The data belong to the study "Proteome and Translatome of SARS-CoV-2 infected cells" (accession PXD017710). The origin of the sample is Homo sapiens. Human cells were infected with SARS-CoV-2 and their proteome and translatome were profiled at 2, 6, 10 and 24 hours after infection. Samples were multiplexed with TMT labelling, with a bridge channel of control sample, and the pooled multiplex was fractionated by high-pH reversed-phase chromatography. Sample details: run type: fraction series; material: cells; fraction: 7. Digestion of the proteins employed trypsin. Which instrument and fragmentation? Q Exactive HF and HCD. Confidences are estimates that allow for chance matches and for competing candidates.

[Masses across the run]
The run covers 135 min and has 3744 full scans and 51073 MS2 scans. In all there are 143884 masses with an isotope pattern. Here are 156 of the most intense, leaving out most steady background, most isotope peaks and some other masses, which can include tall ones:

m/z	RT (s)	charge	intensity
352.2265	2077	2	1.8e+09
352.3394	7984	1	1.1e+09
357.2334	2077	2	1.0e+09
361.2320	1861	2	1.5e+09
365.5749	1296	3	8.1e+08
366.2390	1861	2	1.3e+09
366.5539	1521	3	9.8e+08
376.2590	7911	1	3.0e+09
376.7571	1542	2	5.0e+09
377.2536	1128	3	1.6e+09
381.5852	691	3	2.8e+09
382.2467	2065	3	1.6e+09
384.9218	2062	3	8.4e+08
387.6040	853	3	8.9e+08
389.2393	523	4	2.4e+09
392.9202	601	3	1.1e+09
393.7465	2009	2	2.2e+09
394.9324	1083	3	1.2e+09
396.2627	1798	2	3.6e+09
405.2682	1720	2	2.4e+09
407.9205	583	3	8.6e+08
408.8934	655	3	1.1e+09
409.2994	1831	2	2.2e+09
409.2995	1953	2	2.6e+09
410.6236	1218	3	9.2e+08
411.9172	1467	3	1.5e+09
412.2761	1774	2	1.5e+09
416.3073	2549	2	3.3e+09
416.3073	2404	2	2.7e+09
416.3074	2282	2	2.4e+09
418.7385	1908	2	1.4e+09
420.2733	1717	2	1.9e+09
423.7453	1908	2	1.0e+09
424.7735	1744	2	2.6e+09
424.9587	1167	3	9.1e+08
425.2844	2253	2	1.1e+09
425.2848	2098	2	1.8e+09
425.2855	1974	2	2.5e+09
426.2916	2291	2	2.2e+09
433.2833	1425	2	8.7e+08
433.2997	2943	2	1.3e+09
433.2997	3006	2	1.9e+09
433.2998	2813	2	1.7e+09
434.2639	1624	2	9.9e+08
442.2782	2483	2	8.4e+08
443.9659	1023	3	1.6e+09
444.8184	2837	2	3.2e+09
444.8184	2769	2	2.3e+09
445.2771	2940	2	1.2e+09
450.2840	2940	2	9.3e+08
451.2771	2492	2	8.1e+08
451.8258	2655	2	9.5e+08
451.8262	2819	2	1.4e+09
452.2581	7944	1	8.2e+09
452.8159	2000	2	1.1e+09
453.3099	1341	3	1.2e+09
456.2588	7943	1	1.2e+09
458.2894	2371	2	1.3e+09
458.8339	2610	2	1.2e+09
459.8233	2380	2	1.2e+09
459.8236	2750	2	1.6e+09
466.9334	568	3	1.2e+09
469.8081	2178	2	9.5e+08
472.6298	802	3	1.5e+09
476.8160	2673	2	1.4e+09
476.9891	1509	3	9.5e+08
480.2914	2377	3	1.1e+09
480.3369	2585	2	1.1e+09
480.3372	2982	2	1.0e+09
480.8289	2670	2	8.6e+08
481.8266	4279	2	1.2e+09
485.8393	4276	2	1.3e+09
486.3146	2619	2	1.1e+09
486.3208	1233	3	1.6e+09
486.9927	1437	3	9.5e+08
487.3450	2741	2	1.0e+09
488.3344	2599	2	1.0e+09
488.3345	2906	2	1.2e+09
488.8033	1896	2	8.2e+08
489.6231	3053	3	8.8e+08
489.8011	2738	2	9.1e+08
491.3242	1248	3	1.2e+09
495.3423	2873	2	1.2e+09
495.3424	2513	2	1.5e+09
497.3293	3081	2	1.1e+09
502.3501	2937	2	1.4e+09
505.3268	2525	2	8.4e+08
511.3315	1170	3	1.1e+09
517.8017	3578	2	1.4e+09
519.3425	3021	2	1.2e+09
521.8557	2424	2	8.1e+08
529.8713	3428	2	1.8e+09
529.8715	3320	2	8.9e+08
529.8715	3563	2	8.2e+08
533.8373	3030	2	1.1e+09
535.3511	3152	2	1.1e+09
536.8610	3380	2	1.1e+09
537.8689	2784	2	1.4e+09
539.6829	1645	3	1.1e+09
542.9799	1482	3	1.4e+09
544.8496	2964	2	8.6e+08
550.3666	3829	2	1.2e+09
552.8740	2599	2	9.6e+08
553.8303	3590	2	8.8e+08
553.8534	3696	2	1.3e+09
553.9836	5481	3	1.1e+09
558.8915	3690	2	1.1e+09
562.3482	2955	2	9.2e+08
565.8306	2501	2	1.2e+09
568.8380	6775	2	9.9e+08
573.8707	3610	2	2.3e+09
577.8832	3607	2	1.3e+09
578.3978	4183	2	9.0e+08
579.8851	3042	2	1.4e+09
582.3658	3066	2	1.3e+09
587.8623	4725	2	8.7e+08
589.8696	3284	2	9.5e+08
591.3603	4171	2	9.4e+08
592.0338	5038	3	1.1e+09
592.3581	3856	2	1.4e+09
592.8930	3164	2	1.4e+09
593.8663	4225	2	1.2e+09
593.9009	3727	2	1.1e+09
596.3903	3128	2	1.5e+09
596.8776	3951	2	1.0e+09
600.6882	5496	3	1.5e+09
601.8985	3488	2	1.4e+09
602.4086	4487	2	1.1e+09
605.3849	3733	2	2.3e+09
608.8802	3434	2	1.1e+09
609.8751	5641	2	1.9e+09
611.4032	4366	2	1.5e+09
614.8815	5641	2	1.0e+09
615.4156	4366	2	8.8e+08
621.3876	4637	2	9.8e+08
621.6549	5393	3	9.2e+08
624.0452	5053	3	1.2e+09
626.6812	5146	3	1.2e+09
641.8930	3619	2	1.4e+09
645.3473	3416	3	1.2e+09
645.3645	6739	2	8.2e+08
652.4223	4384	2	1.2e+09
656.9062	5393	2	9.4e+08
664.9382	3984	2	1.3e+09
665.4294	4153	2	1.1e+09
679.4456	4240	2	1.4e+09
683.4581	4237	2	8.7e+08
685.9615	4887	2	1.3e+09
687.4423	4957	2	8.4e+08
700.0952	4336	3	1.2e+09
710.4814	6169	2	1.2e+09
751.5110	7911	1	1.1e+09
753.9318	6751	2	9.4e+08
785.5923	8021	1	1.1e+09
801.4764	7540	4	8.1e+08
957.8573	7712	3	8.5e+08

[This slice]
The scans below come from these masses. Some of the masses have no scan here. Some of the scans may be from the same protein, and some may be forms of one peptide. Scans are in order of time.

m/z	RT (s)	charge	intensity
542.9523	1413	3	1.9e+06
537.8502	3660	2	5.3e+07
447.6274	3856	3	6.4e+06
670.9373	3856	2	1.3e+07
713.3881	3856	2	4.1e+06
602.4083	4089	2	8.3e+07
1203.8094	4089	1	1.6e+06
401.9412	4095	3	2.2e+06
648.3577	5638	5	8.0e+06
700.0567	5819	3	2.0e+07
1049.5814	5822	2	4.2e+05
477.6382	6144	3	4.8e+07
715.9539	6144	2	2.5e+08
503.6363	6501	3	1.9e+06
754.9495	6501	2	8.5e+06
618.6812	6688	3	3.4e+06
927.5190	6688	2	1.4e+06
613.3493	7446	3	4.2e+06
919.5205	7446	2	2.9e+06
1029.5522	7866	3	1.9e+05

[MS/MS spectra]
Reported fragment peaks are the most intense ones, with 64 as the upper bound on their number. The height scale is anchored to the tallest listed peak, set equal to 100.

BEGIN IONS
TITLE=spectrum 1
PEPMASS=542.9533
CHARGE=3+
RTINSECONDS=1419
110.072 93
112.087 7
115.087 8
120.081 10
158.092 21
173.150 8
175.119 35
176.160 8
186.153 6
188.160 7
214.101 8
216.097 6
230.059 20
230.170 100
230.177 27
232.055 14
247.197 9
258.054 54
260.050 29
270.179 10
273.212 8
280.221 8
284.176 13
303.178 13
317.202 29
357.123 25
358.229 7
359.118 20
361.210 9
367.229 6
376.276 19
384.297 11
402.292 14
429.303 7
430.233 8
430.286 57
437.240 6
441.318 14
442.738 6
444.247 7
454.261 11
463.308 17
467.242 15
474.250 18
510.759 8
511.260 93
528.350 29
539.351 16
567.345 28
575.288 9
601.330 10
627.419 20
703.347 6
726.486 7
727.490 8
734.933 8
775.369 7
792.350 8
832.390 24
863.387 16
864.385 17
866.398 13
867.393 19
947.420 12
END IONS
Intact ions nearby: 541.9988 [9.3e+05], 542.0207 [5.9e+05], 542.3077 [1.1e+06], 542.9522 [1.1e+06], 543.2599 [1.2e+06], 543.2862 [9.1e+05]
Labelled peaks: -
Candidate sequences: no reliable match

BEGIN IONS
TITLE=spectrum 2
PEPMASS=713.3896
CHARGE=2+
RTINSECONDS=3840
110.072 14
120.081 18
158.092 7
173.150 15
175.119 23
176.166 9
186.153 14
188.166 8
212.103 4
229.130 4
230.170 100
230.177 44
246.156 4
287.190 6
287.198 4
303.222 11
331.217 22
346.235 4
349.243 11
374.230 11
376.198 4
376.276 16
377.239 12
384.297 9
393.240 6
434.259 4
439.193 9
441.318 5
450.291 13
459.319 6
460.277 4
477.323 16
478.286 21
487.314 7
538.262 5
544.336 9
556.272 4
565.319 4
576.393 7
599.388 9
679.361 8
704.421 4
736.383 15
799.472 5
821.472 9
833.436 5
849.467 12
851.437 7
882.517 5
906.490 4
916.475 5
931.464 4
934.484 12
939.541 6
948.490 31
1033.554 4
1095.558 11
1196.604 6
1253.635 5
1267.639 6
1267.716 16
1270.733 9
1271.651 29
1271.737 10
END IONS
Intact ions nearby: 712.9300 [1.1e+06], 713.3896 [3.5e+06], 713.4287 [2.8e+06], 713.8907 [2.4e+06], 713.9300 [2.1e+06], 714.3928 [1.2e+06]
Labelled peaks: 175.119 = y1+, 246.156 = y2+, 851.437 = y9+, 948.490 = y10+, 1095.558 = y11+, 331.217 = b1+, 478.286 = b2+, 833.436 = b7+, 934.484 = b8+, 1033.554 = b9+, 158.092 = y1-NH3+, 229.130 = y2-NH3+, 376.198 = y3-NH3+, 931.464 = y10-NH3+, 460.277 = b2-H2O+, 916.475 = b8-H2O+, 303.222 = a1+, 450.291 = a2+, 906.490 = a8+, 212.103 = internal PGG, 120.081 = imm(F), 230.170 = whole tag
Candidate sequences:
* [+229.1629]-TFPGGSGTVFAR [secure]

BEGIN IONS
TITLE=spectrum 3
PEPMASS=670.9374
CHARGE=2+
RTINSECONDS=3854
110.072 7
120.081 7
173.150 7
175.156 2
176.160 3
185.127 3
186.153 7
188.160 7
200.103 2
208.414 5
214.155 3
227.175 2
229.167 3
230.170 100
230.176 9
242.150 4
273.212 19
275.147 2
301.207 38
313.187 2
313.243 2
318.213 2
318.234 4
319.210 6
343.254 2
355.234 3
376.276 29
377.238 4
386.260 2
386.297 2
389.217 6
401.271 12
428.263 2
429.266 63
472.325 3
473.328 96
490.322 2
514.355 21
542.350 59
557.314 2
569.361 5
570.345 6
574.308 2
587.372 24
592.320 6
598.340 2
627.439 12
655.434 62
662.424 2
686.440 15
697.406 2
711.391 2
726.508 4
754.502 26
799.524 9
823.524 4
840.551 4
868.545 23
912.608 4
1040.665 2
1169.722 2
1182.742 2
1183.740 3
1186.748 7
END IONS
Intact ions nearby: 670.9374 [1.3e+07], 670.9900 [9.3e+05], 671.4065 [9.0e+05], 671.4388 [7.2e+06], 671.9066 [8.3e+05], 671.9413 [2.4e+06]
Labelled peaks: 376.276 = y1+, 473.328 = y2+, 587.372 = y3+, 686.440 = y4+, 799.524 = y5+, 912.608 = y6+, 1040.665 = y7+, 301.207 = b1+, 429.266 = b2+, 542.350 = b3+, 655.434 = b4+, 754.502 = b5+, 868.545 = b6+, 569.361 = y3-H2O+, 570.345 = y3-NH3+, 273.212 = a1+, 401.271 = a2+, 514.355 = a3+, 627.439 = a4+, 726.508 = a5+, 840.551 = a6+, 662.424 = prec-NH3++, 214.155 = internal QL-CO, 227.175 = internal LL, 242.150 = internal QL, 355.234 = internal QLL, 230.170 = whole tag
Candidate sequences:
* [+229.1629]-AQLLVNPK[+229.1629] [secure]

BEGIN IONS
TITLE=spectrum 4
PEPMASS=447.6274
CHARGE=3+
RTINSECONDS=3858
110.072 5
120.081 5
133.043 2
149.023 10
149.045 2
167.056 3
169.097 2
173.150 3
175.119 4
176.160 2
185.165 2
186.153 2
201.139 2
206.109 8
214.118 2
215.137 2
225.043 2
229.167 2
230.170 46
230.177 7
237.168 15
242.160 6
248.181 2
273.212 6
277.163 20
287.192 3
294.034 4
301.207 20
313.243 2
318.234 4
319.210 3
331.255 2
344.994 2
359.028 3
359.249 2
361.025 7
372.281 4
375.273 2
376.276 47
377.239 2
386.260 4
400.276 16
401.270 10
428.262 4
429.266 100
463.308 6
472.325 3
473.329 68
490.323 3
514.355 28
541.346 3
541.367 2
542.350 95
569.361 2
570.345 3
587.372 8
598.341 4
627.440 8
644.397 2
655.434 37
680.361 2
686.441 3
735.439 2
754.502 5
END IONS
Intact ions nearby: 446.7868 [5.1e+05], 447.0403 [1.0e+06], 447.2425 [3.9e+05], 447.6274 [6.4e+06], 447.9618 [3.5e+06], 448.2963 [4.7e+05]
The same neutral mass as scan 3, at another charge and at about the same time. Recurring here: scan 3's b2+, b3+, b4+, b5+, y1+, y2+, y3+ and y4+.
Labelled peaks: 376.276 = y1+, 473.329 = y2+, 237.168 = y2++, 587.372 = y3+, 686.441 = y4+, 301.207 = b1+, 429.266 = b2+, 542.350 = b3+, 655.434 = b4+, 754.502 = b5+, 359.249 = y1-NH3+, 569.361 = y3-H2O+, 570.345 = y3-NH3+, 273.212 = a1+, 401.270 = a2+, 514.355 = a3+, 627.440 = a4+, 214.118 = internal VN, 230.170 = whole tag
Candidate sequences:
* [+229.1629]-AQLLVNPK[+229.1629] [secure]

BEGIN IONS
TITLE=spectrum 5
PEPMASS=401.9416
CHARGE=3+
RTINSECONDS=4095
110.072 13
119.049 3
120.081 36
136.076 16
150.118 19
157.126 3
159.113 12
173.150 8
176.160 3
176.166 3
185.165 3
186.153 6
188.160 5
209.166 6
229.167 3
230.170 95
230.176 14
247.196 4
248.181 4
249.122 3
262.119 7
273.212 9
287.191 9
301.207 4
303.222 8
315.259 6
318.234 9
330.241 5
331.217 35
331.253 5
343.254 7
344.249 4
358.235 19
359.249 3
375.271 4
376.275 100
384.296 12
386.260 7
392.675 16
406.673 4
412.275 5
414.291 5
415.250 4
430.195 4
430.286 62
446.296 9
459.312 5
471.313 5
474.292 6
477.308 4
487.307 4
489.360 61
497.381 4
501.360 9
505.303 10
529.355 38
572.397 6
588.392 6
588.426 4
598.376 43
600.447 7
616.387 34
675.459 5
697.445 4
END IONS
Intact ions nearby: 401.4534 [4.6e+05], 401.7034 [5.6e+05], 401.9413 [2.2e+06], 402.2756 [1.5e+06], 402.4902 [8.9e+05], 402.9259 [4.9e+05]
Labelled peaks: 376.275 = y1+, 489.360 = y2+, 588.426 = y3+, 675.459 = y4+, 331.217 = b1+, 430.286 = b2+, 529.355 = b3+, 616.387 = b4+, 359.249 = y1-NH3+, 412.275 = b2-H2O+, 598.376 = b4-H2O+, 697.445 = b5-H2O+, 303.222 = a1+, 501.360 = a3+, 588.392 = a4+, 230.170 = whole tag
Candidate sequences:
* [+229.1629]-TVVSVLK[+229.1629] [secure]

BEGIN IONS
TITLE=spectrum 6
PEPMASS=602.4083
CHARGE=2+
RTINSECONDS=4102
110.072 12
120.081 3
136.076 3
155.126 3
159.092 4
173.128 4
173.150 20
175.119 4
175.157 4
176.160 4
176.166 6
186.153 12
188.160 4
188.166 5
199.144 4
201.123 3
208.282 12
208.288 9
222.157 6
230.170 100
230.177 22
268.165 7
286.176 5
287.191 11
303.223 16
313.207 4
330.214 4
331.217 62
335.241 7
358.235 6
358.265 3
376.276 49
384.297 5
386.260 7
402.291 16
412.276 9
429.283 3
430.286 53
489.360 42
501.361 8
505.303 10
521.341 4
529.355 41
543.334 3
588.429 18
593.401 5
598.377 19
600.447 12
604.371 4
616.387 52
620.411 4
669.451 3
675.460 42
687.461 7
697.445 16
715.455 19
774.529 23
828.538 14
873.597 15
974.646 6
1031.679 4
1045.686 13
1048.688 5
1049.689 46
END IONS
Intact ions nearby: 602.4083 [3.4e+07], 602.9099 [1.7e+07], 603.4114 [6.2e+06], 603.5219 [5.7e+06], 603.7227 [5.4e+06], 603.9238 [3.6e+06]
The same neutral mass as scan 5, in a different charge state and at about the same time. Recurring here: that scan's b1+, b2+, b3+, b4+, y1+, y2+, y3+ and y4+.
Labelled peaks: 376.276 = y1+, 489.360 = y2+, 588.429 = y3+, 675.460 = y4+, 774.529 = y5+, 873.597 = y6+, 331.217 = b1+, 430.286 = b2+, 529.355 = b3+, 616.387 = b4+, 715.455 = b5+, 828.538 = b6+, 358.265 = y1-H2O+, 412.276 = b2-H2O+, 598.377 = b4-H2O+, 697.445 = b5-H2O+, 303.223 = a1+, 402.291 = a2+, 501.361 = a3+, 687.461 = a5+, 593.401 = prec-H2O++, 199.144 = internal VV, 268.165 = internal VVS-H2O, 286.176 = internal VVS, 230.170 = whole tag
Candidate sequences:
* [+229.1629]-TVVSVLK[+229.1629] [secure]

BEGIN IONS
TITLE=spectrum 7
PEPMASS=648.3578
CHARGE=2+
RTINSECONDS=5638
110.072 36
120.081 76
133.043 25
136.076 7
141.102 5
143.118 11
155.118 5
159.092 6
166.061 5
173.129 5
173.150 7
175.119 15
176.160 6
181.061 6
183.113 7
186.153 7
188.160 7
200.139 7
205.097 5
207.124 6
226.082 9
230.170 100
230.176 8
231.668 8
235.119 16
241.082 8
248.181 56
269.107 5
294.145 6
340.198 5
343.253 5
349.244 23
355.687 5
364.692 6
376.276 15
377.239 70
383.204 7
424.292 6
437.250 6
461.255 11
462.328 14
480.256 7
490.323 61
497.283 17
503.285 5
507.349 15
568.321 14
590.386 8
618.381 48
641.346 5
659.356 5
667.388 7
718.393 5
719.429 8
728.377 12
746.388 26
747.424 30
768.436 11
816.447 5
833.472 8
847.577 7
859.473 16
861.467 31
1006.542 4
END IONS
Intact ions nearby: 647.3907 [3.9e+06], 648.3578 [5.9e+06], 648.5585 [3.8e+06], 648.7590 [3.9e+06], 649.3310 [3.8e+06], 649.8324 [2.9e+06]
Labelled peaks: -
Candidate sequences: none found
Several fragments fit a peptide of similar m/z: [+229.1629]-SSGPTSLFAVTVAPPGAR [z=3] - 175.119 = y1+, 461.255 = b3+, 497.283 = y5+, 568.321 = y6+, 659.356 = b5+, 667.388 = y7+, 746.388 = b6+, 768.436 = y8+, 859.473 = b7+, 1006.542 = b8+

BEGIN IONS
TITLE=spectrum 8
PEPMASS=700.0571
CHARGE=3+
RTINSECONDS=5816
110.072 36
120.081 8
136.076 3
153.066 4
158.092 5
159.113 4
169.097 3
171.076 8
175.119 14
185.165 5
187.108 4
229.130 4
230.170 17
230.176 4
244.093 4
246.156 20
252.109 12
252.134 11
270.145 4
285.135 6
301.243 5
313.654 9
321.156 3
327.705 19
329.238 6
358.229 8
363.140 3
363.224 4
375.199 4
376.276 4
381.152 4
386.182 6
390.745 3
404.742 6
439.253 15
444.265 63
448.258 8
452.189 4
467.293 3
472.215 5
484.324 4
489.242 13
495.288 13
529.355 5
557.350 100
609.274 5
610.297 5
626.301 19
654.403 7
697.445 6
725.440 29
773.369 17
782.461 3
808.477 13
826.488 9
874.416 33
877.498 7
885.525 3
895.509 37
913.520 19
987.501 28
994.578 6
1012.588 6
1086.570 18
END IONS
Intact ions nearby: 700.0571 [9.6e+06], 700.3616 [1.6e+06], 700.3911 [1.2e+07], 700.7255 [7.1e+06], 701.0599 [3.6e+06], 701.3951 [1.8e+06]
Labelled peaks: 175.119 = y1+, 246.156 = y2+, 375.199 = y3+, 489.242 = y4+, 626.301 = y5+, 313.654 = y5++, 773.369 = y6+, 874.416 = y7+, 987.501 = y8+, 1086.570 = y9+, 329.238 = b1+, 444.265 = b2+, 557.350 = b3+, 654.403 = b4+, 725.440 = b5+, 826.488 = b6+, 913.520 = b7+, 1012.588 = b8+, 158.092 = y1-NH3+, 229.130 = y2-NH3+, 472.215 = y4-NH3+, 609.274 = y5-NH3+, 808.477 = b6-H2O+, 895.509 = b7-H2O+, 994.578 = b8-H2O+, 301.243 = a1+, 529.355 = a3+, 697.445 = a5+, 885.525 = a7+, 159.113 = internal SV-CO, 169.097 = internal PA, 187.108 = internal SV, 244.093 = internal NE, 252.109 = internal HN, 252.134 = internal PAT-H2O, 270.145 = internal PAT, 285.135 = internal FH, 363.140 = internal HNE-H2O, 381.152 = internal HNE, 386.182 = internal TFH, 452.189 = internal HNEA, 110.072 = imm(H), 120.081 = imm(F), 230.170 = whole tag
Candidate sequences:
* [+229.1629]-VDLPATSVVITFHNEAR [secure]

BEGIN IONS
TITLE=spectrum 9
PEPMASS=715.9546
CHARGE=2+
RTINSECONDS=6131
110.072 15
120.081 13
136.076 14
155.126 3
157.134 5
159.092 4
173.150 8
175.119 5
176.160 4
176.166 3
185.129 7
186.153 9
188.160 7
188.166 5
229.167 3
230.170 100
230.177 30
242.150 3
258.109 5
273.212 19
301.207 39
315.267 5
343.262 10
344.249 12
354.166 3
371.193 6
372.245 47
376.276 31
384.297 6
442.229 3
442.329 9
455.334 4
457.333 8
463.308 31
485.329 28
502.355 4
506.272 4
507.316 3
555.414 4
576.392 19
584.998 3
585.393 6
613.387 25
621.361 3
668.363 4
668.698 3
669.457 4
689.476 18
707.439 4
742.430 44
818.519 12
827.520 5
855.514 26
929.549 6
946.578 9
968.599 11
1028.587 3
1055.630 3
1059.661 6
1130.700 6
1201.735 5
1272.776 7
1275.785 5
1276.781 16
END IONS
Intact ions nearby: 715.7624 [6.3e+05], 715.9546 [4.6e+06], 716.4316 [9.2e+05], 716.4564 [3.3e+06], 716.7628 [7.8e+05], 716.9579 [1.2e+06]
Labelled peaks: 376.276 = y1+, 463.308 = y2+, 576.392 = y3+, 689.476 = y4+, 818.519 = y5+, 946.578 = y6+, 1059.661 = y7+, 1130.700 = y8+, 301.207 = b1+, 372.245 = b2+, 485.329 = b3+, 613.387 = b4+, 742.430 = b5+, 855.514 = b6+, 968.599 = b7+, 1055.630 = b8+, 929.549 = y6-NH3+, 273.212 = a1+, 344.249 = a2+, 457.333 = a3+, 585.393 = a4+, 827.520 = a6+, 707.439 = prec-NH3++, 157.134 = internal AL-CO, 185.129 = internal AL, 242.150 = internal LQ, 258.109 = internal QE, 371.193 = internal LQE, 442.229 = internal ALQE, 230.170 = whole tag
Candidate sequences:
* [+229.1629]-AALQELLSK[+229.1629] [secure]

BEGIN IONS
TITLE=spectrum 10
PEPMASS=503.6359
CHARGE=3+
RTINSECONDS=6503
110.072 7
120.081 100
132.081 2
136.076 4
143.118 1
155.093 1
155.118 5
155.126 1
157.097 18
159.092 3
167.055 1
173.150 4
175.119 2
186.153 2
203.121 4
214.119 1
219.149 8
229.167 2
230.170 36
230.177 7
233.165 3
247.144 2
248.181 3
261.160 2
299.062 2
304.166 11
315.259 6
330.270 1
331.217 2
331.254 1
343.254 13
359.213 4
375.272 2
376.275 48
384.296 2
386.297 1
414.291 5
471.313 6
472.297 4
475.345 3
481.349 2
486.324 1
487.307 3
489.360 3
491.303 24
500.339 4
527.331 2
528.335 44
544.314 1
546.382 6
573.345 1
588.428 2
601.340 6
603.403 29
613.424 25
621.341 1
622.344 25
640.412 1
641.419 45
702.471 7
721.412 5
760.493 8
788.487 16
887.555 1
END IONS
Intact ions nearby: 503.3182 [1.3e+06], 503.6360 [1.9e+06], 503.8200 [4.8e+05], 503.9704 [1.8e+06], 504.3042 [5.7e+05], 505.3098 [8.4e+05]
Labelled peaks: 376.275 = y1+, 491.303 = y2+, 622.344 = y3+, 721.412 = y4+, 343.254 = b1+, 414.291 = b2+, 471.313 = b3+, 528.335 = b4+, 641.419 = b5+, 788.487 = b6+, 887.555 = b7+, 315.259 = a1+, 386.297 = a2+, 500.339 = a4+, 613.424 = a5+, 760.493 = a6+, 219.149 = internal FV-CO, 233.165 = internal LF-CO, 247.144 = internal FV, 261.160 = internal LF, 120.081 = imm(F), 230.170 = whole tag
Candidate sequences:
* [+229.1629]-IAGGLFVMDK[+229.1629] [secure]

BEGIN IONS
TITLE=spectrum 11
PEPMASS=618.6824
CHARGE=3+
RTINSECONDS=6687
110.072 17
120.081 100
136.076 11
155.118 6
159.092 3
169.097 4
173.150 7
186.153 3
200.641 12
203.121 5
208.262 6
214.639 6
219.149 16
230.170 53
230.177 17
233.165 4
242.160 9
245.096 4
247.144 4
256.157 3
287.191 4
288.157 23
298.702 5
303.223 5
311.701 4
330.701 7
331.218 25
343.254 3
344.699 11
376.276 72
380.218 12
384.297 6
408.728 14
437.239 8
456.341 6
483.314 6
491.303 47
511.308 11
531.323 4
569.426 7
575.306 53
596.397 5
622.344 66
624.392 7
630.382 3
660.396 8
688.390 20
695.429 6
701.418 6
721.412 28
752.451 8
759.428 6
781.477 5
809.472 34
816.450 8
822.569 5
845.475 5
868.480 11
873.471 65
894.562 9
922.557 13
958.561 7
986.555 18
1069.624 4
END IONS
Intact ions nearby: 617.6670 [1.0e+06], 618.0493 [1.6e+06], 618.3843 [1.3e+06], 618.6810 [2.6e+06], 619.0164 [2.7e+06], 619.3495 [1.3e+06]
Against scan 10, this peptide measures about 345.14 Da heavier. Recurring here: scan 10's y1+, y2+, y3+ and y4+. Moved by the same mass: that scan's b1+ to 688.390 (b4+ here), b2+ to 759.428 (b5+ here), b3+ to 816.450 (b6+ here), b4+ to 873.471 (b7+ here), b5+ to 986.555 (b8+ here).
Labelled peaks: 376.276 = y1+, 491.303 = y2+, 622.344 = y3+, 721.412 = y4+, 868.480 = y5+, 331.218 = b1+, 575.306 = b3+, 688.390 = b4+, 759.428 = b5+, 816.450 = b6+, 873.471 = b7+, 986.555 = b8+, 511.308 = b3-CH4SO+, 624.392 = b4-CH4SO+, 695.429 = b5-CH4SO+, 752.451 = b6-CH4SO+, 809.472 = b7-CH4SO+, 922.557 = b8-CH4SO+, 1069.624 = b9-CH4SO+, 303.223 = a1+, 660.396 = a4+, 845.475 = a7+, 958.561 = a8+, 219.149 = internal FV-CO, 245.096 = internal PM[+15.9949], 247.144 = internal FV, 120.081 = imm(F), 230.170 = whole tag
Candidate sequences:
* [+229.1629]-TPM[+15.9949]IAGGLFVMDK[+229.1629] [secure]

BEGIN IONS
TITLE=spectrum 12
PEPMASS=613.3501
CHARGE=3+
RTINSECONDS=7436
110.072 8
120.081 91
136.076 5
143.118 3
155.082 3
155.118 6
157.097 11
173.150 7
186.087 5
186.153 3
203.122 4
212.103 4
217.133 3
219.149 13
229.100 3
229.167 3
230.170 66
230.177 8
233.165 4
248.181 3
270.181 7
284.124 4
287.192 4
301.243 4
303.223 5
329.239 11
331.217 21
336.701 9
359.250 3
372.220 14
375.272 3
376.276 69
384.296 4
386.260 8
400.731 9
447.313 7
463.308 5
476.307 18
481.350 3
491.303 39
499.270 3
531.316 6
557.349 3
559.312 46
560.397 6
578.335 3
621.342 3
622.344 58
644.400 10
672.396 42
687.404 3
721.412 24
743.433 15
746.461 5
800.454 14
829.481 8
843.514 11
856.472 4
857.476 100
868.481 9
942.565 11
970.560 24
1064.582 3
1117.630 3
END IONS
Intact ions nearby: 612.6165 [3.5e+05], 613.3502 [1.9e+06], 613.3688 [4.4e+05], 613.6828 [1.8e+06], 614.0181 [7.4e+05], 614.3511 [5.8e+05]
Relative to scan 11, this peptide measures about 16.00 Da lighter. Shared peaks include that scan's b1+, y1+, y2+, y3+, y4+ and y5+. Moved by the same mass: that scan's b3+ to 559.312, b4+ to 672.396, b5+ to 743.433, b6+ to 800.454, b7+ to 857.476.
Labelled peaks: 376.276 = y1+, 491.303 = y2+, 622.344 = y3+, 721.412 = y4+, 868.481 = y5+, 331.217 = b1+, 559.312 = b3+, 672.396 = b4+, 743.433 = b5+, 800.454 = b6+, 857.476 = b7+, 970.560 = b8+, 1117.630 = b9+, 359.250 = y1-NH3+, 303.223 = a1+, 531.316 = a3+, 644.400 = a4+, 829.481 = a7+, 942.565 = a8+, 186.087 = internal AGG, 229.100 = internal PM, 120.081 = imm(F), 230.170 = whole tag
Candidate sequences:
* [+229.1629]-TPMIAGGLFVMDK[+229.1629] [secure]

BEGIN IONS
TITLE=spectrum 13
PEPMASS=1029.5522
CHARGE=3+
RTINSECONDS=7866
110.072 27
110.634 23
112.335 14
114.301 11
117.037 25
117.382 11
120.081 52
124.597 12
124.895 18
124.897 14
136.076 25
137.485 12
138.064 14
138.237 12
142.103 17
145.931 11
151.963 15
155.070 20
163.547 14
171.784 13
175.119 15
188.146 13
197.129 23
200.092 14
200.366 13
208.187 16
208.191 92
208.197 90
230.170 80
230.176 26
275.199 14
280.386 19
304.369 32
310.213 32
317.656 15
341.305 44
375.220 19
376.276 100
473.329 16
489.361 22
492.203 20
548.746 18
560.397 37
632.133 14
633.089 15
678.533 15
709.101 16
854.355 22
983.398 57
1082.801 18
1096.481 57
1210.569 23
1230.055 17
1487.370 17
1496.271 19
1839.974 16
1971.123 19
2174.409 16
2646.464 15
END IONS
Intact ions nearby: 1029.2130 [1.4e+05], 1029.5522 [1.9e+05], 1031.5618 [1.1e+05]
Labelled peaks: -
Candidate sequences: no peptide assigned

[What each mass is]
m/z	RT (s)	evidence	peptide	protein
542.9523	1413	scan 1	not assigned	-
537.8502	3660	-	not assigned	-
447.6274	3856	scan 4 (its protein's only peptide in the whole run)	[+229.1629]-AQLLVNPK[+229.1629]	ORC2 (rests on one peptide)
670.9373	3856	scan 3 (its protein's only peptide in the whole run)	[+229.1629]-AQLLVNPK[+229.1629]	ORC2 (rests on one peptide)
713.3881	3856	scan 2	[+229.1629]-TFPGGSGTVFAR	GALNT2
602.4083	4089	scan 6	[+229.1629]-TVVSVLK[+229.1629]	GALNT2
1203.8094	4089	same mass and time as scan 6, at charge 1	[+229.1629]-TVVSVLK[+229.1629]	GALNT2
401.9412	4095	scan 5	[+229.1629]-TVVSVLK[+229.1629]	GALNT2
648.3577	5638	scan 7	not assigned	-
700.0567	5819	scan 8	[+229.1629]-VDLPATSVVITFHNEAR	GALNT2
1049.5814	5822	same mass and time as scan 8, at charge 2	[+229.1629]-VDLPATSVVITFHNEAR	GALNT2
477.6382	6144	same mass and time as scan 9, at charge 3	[+229.1629]-AALQELLSK[+229.1629]	RPS25
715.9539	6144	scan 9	[+229.1629]-AALQELLSK[+229.1629]	RPS25
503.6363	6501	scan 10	[+229.1629]-IAGGLFVMDK[+229.1629]	GALNT2
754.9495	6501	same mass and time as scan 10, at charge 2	[+229.1629]-IAGGLFVMDK[+229.1629]	GALNT2
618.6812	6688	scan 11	[+229.1629]-TPM[+15.9949]IAGGLFVMDK[+229.1629]	GALNT2
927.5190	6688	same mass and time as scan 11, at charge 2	[+229.1629]-TPM[+15.9949]IAGGLFVMDK[+229.1629]	GALNT2
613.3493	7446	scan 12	[+229.1629]-TPMIAGGLFVMDK[+229.1629]	GALNT2
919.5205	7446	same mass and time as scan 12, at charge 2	[+229.1629]-TPMIAGGLFVMDK[+229.1629]	GALNT2
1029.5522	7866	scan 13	not assigned	-

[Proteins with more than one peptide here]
- Scans 2, 5, 6, 8, 10, 11 and 12: 5 peptides of Polypeptide N-acetylgalactosaminyltransferase 2 (GALNT2, Q10471). These scans cover residues 133-149, 155-161, 303-315 and 368-379 of its 571 residues.